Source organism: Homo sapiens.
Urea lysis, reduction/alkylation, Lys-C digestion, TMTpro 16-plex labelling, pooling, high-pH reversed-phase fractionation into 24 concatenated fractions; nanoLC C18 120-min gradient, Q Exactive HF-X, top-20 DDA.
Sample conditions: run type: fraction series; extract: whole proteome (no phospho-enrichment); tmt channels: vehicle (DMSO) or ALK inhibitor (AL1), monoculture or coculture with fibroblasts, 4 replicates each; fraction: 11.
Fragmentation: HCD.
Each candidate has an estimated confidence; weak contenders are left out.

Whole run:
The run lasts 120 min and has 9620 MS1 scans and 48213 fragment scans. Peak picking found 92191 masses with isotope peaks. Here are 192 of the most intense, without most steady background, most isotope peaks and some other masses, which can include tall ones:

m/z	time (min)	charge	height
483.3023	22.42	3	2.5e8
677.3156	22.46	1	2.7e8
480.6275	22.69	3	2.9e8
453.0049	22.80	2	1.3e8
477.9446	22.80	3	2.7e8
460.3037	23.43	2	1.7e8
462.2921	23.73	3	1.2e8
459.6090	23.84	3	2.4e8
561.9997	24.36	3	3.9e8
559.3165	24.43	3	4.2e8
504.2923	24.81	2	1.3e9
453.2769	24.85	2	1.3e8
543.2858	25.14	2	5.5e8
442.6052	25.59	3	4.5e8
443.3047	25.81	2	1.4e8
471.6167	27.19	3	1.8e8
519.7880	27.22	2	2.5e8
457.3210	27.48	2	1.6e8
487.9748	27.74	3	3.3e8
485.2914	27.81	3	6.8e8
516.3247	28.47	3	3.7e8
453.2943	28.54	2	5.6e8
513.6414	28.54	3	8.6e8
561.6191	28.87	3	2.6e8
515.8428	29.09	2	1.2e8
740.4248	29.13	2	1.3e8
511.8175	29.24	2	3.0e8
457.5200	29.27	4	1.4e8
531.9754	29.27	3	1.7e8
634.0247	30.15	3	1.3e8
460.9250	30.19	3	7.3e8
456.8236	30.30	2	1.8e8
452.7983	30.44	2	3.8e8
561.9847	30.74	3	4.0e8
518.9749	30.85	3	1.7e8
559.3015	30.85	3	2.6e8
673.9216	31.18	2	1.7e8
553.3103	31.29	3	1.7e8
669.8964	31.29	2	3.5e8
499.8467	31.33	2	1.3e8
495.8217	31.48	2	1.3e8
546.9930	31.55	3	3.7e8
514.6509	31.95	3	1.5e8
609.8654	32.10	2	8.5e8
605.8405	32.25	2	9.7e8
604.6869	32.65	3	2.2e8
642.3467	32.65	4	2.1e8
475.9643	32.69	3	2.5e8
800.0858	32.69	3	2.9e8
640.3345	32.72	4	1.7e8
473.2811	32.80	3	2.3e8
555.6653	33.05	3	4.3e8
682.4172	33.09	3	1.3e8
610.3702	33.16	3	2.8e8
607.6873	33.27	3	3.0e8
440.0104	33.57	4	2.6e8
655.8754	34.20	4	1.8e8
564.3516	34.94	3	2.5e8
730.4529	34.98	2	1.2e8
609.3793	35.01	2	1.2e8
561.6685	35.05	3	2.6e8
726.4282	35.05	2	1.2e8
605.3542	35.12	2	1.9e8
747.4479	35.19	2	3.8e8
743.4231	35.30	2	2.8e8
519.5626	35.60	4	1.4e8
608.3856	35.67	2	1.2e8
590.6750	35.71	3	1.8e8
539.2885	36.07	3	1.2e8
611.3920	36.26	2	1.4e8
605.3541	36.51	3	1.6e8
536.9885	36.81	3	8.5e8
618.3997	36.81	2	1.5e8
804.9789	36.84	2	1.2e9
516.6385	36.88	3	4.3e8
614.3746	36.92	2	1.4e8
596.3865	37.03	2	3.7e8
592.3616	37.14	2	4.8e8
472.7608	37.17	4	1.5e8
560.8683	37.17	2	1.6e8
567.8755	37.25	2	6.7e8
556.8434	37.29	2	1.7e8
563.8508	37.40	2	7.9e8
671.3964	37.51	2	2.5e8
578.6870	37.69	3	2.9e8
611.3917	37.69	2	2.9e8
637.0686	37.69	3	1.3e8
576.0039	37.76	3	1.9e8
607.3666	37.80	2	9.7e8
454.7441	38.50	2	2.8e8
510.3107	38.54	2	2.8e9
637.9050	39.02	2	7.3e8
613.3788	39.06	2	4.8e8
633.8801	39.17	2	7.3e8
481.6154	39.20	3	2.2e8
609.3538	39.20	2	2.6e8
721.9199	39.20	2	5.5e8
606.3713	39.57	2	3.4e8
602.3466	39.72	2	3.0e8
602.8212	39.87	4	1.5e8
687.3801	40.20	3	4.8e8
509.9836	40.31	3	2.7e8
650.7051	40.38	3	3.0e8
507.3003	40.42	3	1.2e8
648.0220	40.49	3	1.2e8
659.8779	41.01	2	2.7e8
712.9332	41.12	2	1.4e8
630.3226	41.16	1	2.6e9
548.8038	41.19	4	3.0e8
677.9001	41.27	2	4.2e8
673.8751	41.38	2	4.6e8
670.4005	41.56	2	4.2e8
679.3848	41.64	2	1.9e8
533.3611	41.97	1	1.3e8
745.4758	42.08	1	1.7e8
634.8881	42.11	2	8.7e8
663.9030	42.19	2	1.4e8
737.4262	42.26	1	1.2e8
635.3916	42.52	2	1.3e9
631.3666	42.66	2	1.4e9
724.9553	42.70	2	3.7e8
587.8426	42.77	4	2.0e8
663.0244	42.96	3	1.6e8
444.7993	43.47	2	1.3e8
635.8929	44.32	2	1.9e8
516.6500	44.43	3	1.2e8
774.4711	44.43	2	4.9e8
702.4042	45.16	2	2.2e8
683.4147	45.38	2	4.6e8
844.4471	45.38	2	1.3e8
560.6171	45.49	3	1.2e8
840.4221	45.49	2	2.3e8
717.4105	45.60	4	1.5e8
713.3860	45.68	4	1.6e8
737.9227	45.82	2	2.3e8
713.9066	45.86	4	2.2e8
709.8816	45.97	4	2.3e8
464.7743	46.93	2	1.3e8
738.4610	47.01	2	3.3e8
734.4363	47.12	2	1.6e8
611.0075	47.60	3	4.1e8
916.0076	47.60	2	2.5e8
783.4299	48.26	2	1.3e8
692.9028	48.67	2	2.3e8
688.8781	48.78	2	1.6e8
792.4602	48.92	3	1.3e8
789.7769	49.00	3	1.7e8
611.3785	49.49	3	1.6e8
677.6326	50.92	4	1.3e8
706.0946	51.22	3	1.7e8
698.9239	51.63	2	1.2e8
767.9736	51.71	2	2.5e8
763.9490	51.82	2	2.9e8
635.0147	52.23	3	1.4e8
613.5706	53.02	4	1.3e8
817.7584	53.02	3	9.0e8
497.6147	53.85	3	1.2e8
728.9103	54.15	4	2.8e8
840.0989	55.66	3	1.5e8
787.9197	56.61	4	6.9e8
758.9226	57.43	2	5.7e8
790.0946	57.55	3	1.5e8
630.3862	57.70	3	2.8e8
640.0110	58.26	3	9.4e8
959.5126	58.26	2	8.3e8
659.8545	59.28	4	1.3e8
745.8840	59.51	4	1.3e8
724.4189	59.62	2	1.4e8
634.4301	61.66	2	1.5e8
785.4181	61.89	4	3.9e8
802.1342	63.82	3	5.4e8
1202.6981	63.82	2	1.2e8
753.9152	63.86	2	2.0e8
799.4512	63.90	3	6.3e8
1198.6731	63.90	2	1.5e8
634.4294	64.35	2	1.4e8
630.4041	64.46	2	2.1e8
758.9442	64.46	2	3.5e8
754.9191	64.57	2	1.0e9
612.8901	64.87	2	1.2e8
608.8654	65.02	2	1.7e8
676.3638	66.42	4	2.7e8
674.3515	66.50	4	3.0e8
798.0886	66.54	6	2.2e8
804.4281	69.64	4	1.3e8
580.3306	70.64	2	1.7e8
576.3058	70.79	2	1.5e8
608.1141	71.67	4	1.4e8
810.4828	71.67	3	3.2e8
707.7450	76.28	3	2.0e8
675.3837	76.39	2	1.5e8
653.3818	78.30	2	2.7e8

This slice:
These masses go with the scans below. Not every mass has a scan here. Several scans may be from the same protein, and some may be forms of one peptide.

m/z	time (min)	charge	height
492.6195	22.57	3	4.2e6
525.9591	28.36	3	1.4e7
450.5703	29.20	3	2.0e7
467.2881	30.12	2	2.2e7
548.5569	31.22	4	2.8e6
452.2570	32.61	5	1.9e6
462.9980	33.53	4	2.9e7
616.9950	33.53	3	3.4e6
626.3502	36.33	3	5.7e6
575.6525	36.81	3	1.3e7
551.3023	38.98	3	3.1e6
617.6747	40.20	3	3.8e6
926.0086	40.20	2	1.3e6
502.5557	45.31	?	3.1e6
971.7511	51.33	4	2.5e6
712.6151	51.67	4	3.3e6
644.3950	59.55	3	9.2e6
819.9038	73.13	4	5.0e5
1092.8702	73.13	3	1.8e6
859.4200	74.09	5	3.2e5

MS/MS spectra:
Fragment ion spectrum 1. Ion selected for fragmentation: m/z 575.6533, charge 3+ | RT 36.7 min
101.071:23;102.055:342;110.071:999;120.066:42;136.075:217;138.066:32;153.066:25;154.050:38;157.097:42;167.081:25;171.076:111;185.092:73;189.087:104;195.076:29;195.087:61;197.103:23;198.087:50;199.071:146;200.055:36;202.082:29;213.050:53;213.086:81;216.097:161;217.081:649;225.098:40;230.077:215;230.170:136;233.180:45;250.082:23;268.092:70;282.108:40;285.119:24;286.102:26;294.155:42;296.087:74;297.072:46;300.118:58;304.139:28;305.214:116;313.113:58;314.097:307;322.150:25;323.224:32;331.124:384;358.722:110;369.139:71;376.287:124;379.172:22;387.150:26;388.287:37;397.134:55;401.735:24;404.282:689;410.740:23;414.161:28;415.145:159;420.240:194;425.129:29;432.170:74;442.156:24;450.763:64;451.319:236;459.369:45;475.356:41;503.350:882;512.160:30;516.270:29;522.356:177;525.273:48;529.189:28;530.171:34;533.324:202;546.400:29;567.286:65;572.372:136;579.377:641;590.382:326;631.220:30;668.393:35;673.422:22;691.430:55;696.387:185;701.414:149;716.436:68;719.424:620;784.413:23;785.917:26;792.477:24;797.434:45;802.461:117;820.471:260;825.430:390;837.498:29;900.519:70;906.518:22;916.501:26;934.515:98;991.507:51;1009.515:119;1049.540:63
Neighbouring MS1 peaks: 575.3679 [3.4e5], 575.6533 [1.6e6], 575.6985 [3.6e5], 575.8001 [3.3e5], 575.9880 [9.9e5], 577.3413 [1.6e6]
Top hit: [TMTpro]-DLYEPSHGAK[TMTpro] - firm
Source protein: Bifunctional 3'-phosphoadenosine 5'-phosphosulfate synthase 1 (PAPSS1, O43252)
Fragment ions:
110.071	imm. H
579.377	y3
825.430	b4
102.055	imm. E
451.319	y1
136.075	imm. Y
533.324	b2
420.240	b1
696.387	b3
522.356	y2
1009.515	b6
305.214	whole tag
358.722	y4++
900.519	y6
716.436	y4
450.763	y6++
991.507	b6-H2O
797.434	a4
668.393	a3
304.139	internal-PSH-H2O
322.150	internal-PSH
379.172	internal-PSHG

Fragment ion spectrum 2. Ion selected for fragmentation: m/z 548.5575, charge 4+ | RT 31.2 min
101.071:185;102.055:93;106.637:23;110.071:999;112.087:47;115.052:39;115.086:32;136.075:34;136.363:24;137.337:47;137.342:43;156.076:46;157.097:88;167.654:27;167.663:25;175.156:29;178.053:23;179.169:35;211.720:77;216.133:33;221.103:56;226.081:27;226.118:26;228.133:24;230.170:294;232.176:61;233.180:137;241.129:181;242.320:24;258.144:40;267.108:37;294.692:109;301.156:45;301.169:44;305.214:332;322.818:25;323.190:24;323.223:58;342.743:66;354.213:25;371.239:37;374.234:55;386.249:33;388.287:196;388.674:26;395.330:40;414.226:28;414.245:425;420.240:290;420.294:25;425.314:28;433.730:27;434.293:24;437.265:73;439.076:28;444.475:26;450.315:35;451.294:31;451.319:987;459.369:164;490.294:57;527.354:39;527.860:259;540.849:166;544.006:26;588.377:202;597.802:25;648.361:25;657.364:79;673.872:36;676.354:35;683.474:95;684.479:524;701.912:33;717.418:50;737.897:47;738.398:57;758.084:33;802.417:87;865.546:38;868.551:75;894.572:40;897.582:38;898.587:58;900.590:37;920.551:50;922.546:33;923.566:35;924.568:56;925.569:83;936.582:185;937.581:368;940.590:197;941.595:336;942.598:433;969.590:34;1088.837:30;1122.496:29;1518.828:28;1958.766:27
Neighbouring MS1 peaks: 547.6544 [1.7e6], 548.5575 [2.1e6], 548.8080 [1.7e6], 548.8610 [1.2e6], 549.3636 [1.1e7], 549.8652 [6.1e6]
Top hit: [TMTpro]-DQQNTSRLVQEHK[TMTpro] - firm
Source protein: Mitogen-activated protein kinase kinase kinase 7 (MAP3K7, O43318)
Fragment ions:
110.071	imm. H
451.319	y1
305.214	whole tag
420.240	b1
588.377	y2
101.071	imm. Q
294.692	y2++
102.055	imm. E
802.417	b11++
738.398	b10++ iso1
717.418	y3
112.087	imm. R-NH3
737.897	b10++
673.872	b9++
676.354	b3
648.361	a3
434.293	y1-NH3

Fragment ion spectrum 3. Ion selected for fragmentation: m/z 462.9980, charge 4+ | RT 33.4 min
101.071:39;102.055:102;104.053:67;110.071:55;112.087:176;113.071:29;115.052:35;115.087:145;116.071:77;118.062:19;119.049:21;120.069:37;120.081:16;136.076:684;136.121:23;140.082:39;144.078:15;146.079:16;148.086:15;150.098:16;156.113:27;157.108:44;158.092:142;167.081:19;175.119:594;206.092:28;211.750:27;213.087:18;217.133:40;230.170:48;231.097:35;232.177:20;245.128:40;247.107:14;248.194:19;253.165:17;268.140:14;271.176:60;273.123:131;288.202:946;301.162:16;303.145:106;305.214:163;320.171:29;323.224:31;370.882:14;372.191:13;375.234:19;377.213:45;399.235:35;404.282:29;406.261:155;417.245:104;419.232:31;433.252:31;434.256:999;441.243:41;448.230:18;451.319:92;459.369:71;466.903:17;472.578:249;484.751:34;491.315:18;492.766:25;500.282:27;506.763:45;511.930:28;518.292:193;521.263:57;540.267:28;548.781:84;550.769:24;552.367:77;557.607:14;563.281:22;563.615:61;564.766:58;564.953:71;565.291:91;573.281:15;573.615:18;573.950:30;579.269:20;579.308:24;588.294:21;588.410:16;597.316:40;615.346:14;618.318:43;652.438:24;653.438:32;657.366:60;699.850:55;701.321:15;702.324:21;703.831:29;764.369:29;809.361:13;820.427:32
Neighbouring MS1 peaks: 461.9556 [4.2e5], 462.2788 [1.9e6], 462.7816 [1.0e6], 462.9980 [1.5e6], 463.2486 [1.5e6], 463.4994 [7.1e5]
Top hit: [TMTpro]-EYRQMYRTEIR - firm
Source protein: Large ribosomal subunit protein uL30 (RPL7, P18124)
Fragment ions:
434.256	b1
288.202	y2
136.076	imm. Y
175.119	y1
472.578	y10+++
518.292	y4
112.087	imm. R-NH3
305.214	whole tag
406.261	a1
158.092	y1-NH3
417.245	y3
102.055	imm. E
548.781	y8++
104.053	imm. M
271.176	y2-NH3
657.366	y5-NH3
521.263	b9+++
699.850	y10-NH3++
377.213	b3++
506.763	b5++
157.108	y1-H2O
618.318	y9-NH3++
441.243	b4++
597.316	b2
101.071	imm. Q
231.097	internal-TE
399.235	y3-H2O
484.751	y7++
820.427	y6-NH3
419.232	y6++
320.171	internal-YR
540.267	y8-NH3++
500.282	y4-H2O
579.308	b2-H2O
588.294	b6++
579.269	internal-YRQM
448.230	internal-YRQ
213.087	internal-TE-H2O

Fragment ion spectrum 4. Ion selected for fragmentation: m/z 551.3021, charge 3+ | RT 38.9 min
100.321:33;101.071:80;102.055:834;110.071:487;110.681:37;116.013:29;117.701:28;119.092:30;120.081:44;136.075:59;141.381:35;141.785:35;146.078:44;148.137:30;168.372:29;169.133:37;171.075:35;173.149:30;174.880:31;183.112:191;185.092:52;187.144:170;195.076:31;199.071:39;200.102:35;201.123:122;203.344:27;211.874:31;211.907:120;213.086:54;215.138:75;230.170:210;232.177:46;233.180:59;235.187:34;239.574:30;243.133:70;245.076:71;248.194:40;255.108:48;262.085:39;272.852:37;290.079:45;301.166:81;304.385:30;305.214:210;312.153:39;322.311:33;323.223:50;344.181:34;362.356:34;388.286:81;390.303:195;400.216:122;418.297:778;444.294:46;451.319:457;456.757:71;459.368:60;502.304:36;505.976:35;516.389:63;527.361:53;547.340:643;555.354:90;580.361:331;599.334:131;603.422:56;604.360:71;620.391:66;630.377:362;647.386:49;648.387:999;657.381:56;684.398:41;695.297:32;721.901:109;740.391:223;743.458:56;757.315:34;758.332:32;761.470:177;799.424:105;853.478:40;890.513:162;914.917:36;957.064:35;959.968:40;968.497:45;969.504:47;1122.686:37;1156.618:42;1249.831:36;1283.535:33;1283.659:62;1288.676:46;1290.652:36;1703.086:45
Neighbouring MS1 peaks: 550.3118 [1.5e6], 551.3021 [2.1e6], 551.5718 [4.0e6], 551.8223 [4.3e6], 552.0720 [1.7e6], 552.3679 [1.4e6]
Top hit: [TMTpro]-LHEDLC[Carbamidomethyl]EK[TMTpro] - firm
Source protein: Leucine-rich repeat-containing protein 47 (LRRC47, Q8N1G4)
Fragment ions:
102.055	imm. E
418.297	b1
110.071	imm. H
451.319	y1
580.361	y2
740.391	y3
305.214	whole tag
390.303	a1
400.216	b4++
799.424	b4
555.354	b2
456.757	b5++
527.361	a2
969.504	y5 iso1
968.497	y5
684.398	b3
853.478	y4

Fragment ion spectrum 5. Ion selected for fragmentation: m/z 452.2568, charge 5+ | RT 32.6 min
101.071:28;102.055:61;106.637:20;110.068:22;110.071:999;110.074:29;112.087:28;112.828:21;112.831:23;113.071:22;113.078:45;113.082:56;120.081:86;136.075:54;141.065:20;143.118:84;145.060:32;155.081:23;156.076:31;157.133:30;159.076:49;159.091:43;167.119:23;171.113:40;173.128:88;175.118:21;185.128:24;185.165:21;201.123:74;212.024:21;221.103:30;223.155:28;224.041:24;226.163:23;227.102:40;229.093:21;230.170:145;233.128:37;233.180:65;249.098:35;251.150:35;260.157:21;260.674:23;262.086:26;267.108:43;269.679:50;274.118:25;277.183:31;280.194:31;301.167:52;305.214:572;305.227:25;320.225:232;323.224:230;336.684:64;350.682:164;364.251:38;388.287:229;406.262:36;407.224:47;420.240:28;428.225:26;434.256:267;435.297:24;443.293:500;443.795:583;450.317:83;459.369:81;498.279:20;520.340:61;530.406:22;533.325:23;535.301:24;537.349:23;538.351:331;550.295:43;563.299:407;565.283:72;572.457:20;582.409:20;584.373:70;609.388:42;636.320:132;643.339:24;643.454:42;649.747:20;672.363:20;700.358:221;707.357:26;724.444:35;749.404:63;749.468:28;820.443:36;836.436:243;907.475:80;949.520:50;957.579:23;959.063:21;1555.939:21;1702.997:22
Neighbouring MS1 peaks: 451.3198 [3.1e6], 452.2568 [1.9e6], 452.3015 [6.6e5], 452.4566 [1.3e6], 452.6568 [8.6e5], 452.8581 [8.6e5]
Top hit: [TMTpro]-EEHISLAHRGVDASK[TMTpro] - firm
Source protein: SH3 domain-containing kinase-binding protein 1 (SH3KBP1, Q96B97)
Fragment ions:
110.071	imm. H
305.214	whole tag
563.299	b2
538.351	y2
434.256	b1
700.358	b3
350.682	b3++
520.340	y2-H2O
102.055	imm. E
269.679	y2++
407.224	b4++
550.295	b12+++
609.388	y3
406.262	a1
112.087	imm. R-NH3
428.225	internal-RGVD
535.301	a2
260.674	y2-H2O++
226.163	y1++
498.279	b6-H2O++
672.363	a3

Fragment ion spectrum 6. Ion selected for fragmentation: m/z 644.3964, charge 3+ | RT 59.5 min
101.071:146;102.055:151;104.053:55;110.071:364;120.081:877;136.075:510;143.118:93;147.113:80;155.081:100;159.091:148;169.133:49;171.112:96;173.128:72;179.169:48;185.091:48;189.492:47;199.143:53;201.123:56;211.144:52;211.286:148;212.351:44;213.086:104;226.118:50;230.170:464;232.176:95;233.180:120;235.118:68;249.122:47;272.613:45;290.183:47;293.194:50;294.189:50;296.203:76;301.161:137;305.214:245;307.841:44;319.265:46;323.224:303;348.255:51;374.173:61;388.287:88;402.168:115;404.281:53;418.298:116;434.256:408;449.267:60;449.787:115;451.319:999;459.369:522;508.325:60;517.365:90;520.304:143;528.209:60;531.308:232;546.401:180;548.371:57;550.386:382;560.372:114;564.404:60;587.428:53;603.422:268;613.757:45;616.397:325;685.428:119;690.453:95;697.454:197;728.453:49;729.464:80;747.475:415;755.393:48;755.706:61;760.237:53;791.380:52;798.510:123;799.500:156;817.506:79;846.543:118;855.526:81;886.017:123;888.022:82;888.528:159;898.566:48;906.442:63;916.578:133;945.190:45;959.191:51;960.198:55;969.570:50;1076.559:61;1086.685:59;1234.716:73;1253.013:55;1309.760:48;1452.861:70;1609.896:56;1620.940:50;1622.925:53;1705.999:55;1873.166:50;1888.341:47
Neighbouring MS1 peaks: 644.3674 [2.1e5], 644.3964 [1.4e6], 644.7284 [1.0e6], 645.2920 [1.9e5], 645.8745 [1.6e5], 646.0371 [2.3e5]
Top hit: [TMTpro]-LRQIFNGTFVK[TMTpro] - firm
Source protein: Large ribosomal subunit protein uL30 (RPL7, P18124)
Fragment ions:
451.319	y1
120.081	imm. F
550.386	y2
305.214	whole tag
697.454	y3
546.401	a2
101.071	imm. Q
798.510	y4
685.428	b3-NH3
418.298	b1
855.526	y5
1234.716	b8
969.570	y6

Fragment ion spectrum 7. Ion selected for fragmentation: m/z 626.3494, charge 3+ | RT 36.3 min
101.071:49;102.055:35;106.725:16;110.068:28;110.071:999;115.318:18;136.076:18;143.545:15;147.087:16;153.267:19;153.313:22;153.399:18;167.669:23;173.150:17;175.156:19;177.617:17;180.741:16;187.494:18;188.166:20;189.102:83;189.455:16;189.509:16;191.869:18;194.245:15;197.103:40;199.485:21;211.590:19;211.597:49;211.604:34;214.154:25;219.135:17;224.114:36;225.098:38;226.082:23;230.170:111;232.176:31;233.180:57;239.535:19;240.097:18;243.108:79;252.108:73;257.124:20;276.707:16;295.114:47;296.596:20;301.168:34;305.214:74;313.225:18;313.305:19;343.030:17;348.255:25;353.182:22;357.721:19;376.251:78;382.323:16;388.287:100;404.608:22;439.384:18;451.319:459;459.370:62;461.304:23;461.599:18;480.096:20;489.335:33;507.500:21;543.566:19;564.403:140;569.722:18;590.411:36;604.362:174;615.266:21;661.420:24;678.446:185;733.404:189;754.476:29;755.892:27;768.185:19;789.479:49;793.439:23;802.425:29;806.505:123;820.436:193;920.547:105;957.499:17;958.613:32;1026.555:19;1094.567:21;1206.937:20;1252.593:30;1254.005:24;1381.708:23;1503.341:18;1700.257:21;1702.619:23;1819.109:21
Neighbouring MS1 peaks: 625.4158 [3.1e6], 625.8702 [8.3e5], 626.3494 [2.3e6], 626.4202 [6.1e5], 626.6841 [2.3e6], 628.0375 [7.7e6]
Top hit: [TMTpro]-ALDESHNQNLK[TMTpro] - firm
Source protein: Serine/threonine-protein kinase 10 (STK10, O94804)
Fragment ions:
110.071	imm. H
451.319	y1
820.436	b5
733.404	b4
678.446	y3
604.362	b3
564.403	y2
806.505	y4
920.547	y5
243.108	internal-NQ
376.251	b1
305.214	whole tag
252.108	internal-HN
101.071	imm. Q
789.479	y4-NH3
197.103	internal-SH-CO
225.098	internal-SH
224.114	internal-HN-CO
102.055	imm. E
489.335	b2
802.425	b5-H2O
348.255	a1
661.420	y3-NH3
957.499	b6

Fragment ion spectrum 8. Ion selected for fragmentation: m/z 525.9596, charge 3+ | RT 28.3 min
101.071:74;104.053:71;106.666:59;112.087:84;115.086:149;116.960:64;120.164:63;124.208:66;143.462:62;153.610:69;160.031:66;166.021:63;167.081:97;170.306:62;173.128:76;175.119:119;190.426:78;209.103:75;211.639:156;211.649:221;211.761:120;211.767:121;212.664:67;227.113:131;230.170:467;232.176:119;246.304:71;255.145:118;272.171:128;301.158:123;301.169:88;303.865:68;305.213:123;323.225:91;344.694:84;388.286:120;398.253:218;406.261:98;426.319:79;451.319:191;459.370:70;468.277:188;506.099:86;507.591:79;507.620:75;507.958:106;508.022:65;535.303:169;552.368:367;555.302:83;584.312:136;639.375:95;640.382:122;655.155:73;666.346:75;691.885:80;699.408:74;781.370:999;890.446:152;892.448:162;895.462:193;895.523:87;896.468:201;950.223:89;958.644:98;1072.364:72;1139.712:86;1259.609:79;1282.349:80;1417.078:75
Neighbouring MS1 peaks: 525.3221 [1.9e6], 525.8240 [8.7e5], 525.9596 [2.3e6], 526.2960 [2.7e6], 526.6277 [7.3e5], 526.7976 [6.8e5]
Top hit: [TMTpro]-TEMDSRTK[TMTpro] - firm
Source protein: SH3 domain-containing kinase-binding protein 1 (SH3KBP1, Q96B97)
Fragment ions:
781.370	b4
552.368	y2
398.253	y4++
451.319	y1
535.303	b2
305.213	whole tag
406.261	b1
112.087	imm. R-NH3
666.346	b3
104.053	imm. M

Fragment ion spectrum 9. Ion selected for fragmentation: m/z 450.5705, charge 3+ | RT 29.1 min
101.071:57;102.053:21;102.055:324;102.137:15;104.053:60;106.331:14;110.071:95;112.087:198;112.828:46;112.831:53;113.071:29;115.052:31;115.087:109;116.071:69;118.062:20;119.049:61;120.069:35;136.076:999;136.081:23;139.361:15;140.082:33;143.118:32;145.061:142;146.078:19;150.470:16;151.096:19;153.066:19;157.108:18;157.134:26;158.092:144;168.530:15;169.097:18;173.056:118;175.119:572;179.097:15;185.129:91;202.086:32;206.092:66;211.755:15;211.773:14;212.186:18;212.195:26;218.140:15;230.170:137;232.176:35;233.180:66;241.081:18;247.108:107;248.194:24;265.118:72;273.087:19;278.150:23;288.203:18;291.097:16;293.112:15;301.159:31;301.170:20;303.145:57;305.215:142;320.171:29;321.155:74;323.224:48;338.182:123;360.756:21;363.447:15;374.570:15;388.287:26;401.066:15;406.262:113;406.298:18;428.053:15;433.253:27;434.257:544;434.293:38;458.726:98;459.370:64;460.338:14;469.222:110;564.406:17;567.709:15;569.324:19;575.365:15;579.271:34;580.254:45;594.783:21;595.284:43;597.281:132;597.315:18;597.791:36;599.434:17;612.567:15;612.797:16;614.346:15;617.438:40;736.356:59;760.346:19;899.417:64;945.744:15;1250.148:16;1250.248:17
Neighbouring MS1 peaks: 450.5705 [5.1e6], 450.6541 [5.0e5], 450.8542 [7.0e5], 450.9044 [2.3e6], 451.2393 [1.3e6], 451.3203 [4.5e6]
Compared with scan 3, this peptide measures about 499.27 Da lighter. Shared peaks include that scan's b1, b2 and y1.
Top hit: [TMTpro]-EYRQMYR - good
Source protein: Large ribosomal subunit protein uL30 (RPL7, P18124)
Fragment ions:
136.076	imm. Y
175.119	y1
434.257	b1
102.055	imm. E
112.087	imm. R-NH3
158.092	y1-NH3
305.215	whole tag
597.281	y4
338.182	y2
406.262	a1
469.222	y3
458.726	y6++
321.155	y2-NH3
899.417	y6-NH3
104.053	imm. M
736.356	y5-NH3
101.071	imm. Q
580.254	y4-NH3
579.271	y4-H2O
320.171	y2-H2O
569.324	a2
157.108	y1-H2O
597.315	b2

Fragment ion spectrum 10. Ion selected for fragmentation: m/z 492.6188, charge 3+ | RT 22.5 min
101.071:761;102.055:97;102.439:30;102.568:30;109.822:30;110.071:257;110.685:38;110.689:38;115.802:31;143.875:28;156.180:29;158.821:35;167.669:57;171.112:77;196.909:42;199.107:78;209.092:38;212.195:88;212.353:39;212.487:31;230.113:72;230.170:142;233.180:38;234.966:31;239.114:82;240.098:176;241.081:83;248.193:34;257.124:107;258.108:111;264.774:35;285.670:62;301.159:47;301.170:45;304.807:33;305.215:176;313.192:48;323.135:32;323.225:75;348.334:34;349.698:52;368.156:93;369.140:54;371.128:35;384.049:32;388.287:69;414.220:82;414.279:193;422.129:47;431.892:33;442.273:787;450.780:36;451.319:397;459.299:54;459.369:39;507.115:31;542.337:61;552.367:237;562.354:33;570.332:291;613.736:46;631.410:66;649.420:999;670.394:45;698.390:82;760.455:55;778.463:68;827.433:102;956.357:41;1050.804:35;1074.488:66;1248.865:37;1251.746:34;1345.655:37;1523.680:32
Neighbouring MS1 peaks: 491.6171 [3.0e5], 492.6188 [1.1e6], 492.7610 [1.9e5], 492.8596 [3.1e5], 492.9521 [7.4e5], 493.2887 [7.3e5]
Top hit: [TMTpro]-HQQEPTK[TMTpro] - firm
Source protein: VPS35 endosomal protein-sorting factor-like (VPS35L, Q7Z3J2)
Fragment ions:
649.420	y3
442.273	b1
101.071	imm. Q
451.319	y1
570.332	b2
110.071	imm. H
552.367	y2
414.279	a1
305.215	whole tag
240.098	internal-QE-H2O
258.108	internal-QE
257.124	internal-QQ
827.433	b4
102.055	imm. E
414.220	b4++
698.390	b3
199.107	internal-PT
171.112	internal-PT-CO
230.113	internal-QE-CO
778.463	y4
631.410	y3-H2O
285.670	b2++
542.337	a2
760.455	y4-H2O
349.698	b3++
670.394	a3

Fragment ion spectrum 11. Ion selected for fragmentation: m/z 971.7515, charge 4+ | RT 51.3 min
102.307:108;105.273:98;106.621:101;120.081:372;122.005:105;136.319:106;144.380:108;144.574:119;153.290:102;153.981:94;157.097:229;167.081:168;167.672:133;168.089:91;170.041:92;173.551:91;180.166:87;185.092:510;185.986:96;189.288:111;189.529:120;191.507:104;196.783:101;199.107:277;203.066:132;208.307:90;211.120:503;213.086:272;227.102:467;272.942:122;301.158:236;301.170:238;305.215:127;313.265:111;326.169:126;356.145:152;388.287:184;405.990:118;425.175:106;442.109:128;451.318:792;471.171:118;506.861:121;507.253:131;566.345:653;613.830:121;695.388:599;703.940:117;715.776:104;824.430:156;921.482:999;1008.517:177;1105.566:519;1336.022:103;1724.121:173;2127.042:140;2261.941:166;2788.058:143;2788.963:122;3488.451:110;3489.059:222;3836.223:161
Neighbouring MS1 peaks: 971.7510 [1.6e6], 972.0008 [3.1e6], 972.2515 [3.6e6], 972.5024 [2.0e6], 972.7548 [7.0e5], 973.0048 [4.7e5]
Top hit: [TMTpro]-ATGRRPPSQSLTSSSLSSPDIFDSPSPEEDK[TMTpro] - tentative
Source protein: SH3 domain-containing kinase-binding protein 1 (SH3KBP1, Q96B97), if the peptide is right
Fragment ions:
921.482	y5
451.318	y1
566.345	y2
695.388	y3
1105.566	y7
120.081	imm. F
1008.517	y6
824.430	y4
356.145	internal-PEE
305.215	whole tag
326.169	internal-PDI
471.171	internal-PEED

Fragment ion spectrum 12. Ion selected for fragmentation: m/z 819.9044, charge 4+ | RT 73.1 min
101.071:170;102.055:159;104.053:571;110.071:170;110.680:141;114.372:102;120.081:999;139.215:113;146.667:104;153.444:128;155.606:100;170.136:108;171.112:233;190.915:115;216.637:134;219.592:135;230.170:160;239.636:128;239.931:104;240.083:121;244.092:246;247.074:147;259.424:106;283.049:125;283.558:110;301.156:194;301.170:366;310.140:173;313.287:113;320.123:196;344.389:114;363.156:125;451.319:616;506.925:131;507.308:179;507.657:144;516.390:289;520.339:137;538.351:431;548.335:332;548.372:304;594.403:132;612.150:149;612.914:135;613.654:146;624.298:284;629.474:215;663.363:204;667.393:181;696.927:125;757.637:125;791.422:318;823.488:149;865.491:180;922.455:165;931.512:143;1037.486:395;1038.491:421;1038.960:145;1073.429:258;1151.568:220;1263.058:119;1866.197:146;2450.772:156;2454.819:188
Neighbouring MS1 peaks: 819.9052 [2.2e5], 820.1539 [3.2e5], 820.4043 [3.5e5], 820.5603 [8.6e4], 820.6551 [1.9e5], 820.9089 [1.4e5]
Top hit: [TMTpro]-SGVDQMDLFGDMSTPPDLNSPTESK[TMTpro] - good
Source protein: Disabled homolog 2 (DAB2, P98082)
Fragment ions:
120.081	imm. F
451.319	y1
104.053	imm. M
538.351	y2
1038.491	b7 iso1
1037.486	b7
548.335	b3
791.422	b5
624.298	internal-PPDLNS
663.363	b4
320.123	internal-FGD
667.393	y3
865.491	y5
310.140	internal-PPD
101.071	imm. Q
922.455	b6
102.055	imm. E
520.339	a3

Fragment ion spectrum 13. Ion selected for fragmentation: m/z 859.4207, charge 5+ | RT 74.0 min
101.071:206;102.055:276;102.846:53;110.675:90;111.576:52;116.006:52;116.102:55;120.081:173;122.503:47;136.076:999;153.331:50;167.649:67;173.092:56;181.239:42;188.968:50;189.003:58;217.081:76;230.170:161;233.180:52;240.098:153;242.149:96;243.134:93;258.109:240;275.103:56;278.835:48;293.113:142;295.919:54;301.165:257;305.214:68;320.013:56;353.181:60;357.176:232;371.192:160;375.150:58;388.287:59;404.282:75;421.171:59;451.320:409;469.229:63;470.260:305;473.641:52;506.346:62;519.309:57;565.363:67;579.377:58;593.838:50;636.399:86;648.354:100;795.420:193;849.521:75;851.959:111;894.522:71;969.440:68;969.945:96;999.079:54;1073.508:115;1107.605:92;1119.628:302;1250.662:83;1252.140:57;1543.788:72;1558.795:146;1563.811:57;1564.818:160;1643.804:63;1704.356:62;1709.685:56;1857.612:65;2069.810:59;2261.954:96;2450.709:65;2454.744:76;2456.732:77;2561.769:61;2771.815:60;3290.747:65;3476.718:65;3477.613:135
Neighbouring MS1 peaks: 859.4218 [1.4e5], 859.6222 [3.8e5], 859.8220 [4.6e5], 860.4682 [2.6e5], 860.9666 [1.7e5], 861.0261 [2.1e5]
Top hit: [TMTpro]-VDEFPLC[Carbamidomethyl]GHM[Oxidation]VSDEYEQLSSEALEAARIC[Carbamidomethyl]ANK[TMTpro] - tentative
Source protein: Large ribosomal subunit protein uL16 (RPL10, P27635), if the peptide is right
Fragment ions:
136.076	imm. Y
451.320	y1
1119.628	y7-NH3
102.055	imm. E
101.071	imm. Q
795.420	b4
120.081	imm. F
371.192	internal-EQL
648.354	b3
636.399	y3
404.282	b1
305.214	whole tag
565.363	y2
353.181	internal-EQL-H2O
421.171	internal-YEQ
375.150	internal-SSEA
519.309	b2

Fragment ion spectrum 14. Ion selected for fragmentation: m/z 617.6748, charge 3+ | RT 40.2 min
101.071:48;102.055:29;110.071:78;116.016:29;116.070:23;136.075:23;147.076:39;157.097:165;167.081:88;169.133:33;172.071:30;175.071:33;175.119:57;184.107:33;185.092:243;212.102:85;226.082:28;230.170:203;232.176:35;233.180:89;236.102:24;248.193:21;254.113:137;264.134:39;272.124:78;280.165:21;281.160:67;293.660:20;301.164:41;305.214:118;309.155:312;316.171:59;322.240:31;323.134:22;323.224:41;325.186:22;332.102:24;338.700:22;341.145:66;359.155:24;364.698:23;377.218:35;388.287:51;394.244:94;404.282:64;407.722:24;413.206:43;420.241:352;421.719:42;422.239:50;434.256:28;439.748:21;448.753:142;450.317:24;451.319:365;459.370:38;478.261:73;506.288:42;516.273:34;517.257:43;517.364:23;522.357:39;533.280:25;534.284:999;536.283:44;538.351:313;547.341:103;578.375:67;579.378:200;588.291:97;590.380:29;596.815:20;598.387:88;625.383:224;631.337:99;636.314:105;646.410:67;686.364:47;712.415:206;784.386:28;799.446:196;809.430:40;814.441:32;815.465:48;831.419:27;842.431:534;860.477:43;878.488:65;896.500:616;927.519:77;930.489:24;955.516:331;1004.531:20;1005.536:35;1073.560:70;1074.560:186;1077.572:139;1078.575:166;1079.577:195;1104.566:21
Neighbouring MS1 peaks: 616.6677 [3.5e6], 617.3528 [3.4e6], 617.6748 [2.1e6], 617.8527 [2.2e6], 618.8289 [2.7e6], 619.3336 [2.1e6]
Top hit: [TMTpro]-DNPPNIPSSSSK[TMTpro] - firm
Source protein: Mitochondrial inner membrane protein OXA1L (OXA1L, Q15070)
Fragment ions:
534.284	b2
896.500	y6
842.431	b5
451.319	y1
420.241	b1
955.516	b6
538.351	y2
309.155	internal-NPP
185.092	internal-PS
625.383	y3
712.415	y4
799.446	y5
157.097	internal-PS-CO
448.753	y6++
254.113	internal-PSS-H2O
305.214	whole tag
631.337	b3
167.081	internal-PS-H2O
212.102	internal-NP
272.124	internal-PSS
927.519	a6
878.488	y6-H2O
422.239	internal-PPNI
517.257	b2-NH3
506.288	a2
147.076	internal-SS-CO
516.273	b2-H2O
184.107	internal-NP-CO
175.071	internal-SS
814.441	a5
359.155	internal-PSSS
325.186	internal-PNI
439.748	y6-H2O++

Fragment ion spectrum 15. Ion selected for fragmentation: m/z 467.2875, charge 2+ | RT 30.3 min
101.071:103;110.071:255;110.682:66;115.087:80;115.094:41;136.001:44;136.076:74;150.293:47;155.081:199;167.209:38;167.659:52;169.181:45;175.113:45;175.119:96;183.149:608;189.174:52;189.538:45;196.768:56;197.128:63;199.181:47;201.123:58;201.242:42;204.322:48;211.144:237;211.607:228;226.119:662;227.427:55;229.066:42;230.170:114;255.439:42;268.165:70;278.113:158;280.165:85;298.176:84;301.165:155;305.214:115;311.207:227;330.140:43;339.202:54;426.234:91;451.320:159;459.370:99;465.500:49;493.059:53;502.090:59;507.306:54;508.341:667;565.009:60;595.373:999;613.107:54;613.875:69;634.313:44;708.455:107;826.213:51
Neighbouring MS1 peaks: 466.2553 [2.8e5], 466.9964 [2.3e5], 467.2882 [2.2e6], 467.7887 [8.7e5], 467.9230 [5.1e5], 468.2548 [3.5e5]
Top hit: AGPLSGK[TMTpro] - good
Source protein: Probable ATP-dependent RNA helicase DDX5 (DDX5, P17844)
Fragment ions:
595.373	y3
508.341	y2
226.119	b3
311.207	a4
451.320	y1
305.214	whole tag
708.455	y4
101.071	a2
426.234	b5
280.165	internal-PLS-H2O
298.176	internal-PLS
268.165	internal-GPL
339.202	b4

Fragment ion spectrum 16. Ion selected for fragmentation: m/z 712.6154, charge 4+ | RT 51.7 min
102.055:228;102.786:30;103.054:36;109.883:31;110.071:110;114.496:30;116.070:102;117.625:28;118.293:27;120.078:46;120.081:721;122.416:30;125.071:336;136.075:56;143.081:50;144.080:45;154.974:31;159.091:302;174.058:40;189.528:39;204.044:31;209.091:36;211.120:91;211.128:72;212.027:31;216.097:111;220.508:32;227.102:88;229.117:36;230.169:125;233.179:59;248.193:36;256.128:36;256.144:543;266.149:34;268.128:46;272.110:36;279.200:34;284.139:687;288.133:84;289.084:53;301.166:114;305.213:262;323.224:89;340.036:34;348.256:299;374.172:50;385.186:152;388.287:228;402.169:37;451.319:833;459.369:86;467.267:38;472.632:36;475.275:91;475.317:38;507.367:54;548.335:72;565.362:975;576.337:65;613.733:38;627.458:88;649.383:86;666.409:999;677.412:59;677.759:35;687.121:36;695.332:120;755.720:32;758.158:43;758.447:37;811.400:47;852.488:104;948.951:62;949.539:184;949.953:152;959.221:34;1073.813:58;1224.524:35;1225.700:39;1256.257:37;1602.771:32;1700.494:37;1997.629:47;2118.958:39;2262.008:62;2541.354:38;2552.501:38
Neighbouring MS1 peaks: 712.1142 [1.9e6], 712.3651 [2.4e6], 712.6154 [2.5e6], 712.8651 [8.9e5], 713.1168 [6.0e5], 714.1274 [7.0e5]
Top hit: [TMTpro]-RDRDDNSVVGSDFEPWTNK[TMTpro] with an M+2 precursor - good
Source protein: VPS35 endosomal protein-sorting factor-like (VPS35L, Q7Z3J2)
Fragment ions:
666.409	y3
565.362	y2
451.319	y1
120.081	imm. F
284.139	internal-PW
256.144	internal-PW-CO
159.091	imm. W
305.213	whole tag
102.055	imm. E
949.539	y5
385.186	internal-PWT
216.097	internal-TN
852.488	y4
475.275	y5++
227.102	internal-EP
649.383	y3-NH3
288.133	internal-WT
548.335	y2-NH3
576.337	b2
948.951	b14++
374.172	internal-FEP
209.091	internal-EP-H2O
1602.771	b12-H2O

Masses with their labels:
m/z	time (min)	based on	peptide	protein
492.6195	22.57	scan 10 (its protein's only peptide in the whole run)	[TMTpro]-HQQEPTK[TMTpro]	VPS35L (rests on one peptide)
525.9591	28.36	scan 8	[TMTpro]-TEMDSRTK[TMTpro]	SH3KBP1
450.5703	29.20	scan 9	[TMTpro]-EYRQMYR	RPL7
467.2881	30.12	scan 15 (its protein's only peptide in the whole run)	AGPLSGK[TMTpro]	DDX5 (rests on one peptide)
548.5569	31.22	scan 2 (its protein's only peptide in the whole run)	[TMTpro]-DQQNTSRLVQEHK[TMTpro]	MAP3K7 (rests on one peptide)
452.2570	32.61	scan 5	[TMTpro]-EEHISLAHRGVDASK[TMTpro]	SH3KBP1
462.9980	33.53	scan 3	[TMTpro]-EYRQMYRTEIR	RPL7
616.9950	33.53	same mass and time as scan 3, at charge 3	[TMTpro]-EYRQMYRTEIR	RPL7
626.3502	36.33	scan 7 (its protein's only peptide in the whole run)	[TMTpro]-ALDESHNQNLK[TMTpro]	STK10 (rests on one peptide)
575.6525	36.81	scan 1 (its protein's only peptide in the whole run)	[TMTpro]-DLYEPSHGAK[TMTpro]	PAPSS1 (rests on one peptide)
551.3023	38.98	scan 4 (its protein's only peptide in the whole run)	[TMTpro]-LHEDLC[Carbamidomethyl]EK[TMTpro]	LRRC47 (rests on one peptide)
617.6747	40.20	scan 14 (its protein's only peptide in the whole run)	[TMTpro]-DNPPNIPSSSSK[TMTpro]	OXA1L (rests on one peptide)
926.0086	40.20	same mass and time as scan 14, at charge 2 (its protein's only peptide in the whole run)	[TMTpro]-DNPPNIPSSSSK[TMTpro]	OXA1L (rests on one peptide)
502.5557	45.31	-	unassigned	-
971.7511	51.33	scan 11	[TMTpro]-ATGRRPPSQSLTSSSLSSPDIFDSPSPEEDK[TMTpro] (uncertain)	SH3KBP1, if the peptide is right
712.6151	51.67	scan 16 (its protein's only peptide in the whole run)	[TMTpro]-RDRDDNSVVGSDFEPWTNK[TMTpro] with an M+2 precursor	VPS35L (rests on one peptide)
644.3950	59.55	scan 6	[TMTpro]-LRQIFNGTFVK[TMTpro]	RPL7
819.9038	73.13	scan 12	[TMTpro]-SGVDQMDLFGDMSTPPDLNSPTESK[TMTpro]	DAB2
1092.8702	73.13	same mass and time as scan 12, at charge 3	[TMTpro]-SGVDQMDLFGDMSTPPDLNSPTESK[TMTpro]	DAB2
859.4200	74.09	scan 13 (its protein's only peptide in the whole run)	[TMTpro]-VDEFPLC[Carbamidomethyl]GHM[Oxidation]VSDEYEQLSSEALEAARIC[Carbamidomethyl]ANK[TMTpro] (uncertain)	RPL10, if the peptide is right (rests on one peptide)

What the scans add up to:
- Scans 3, 6 and 9: 3 peptides of Large ribosomal subunit protein uL30 (RPL7, P18124). These scans cover residues 60-70 and 114-124 of its 248 residues.
- Scans 5 and 8: 2 peptides of SH3 domain-containing kinase-binding protein 1 (SH3KBP1, Q96B97). These scans cover residues 260-267 and 517-531 of its 665 residues. Scan 11 may belong here too.
- Scans 10 and 16: 2 peptides of VPS35 endosomal protein-sorting factor-like (VPS35L, Q7Z3J2). These scans cover residues 102-120 and 596-602 of its 963 residues.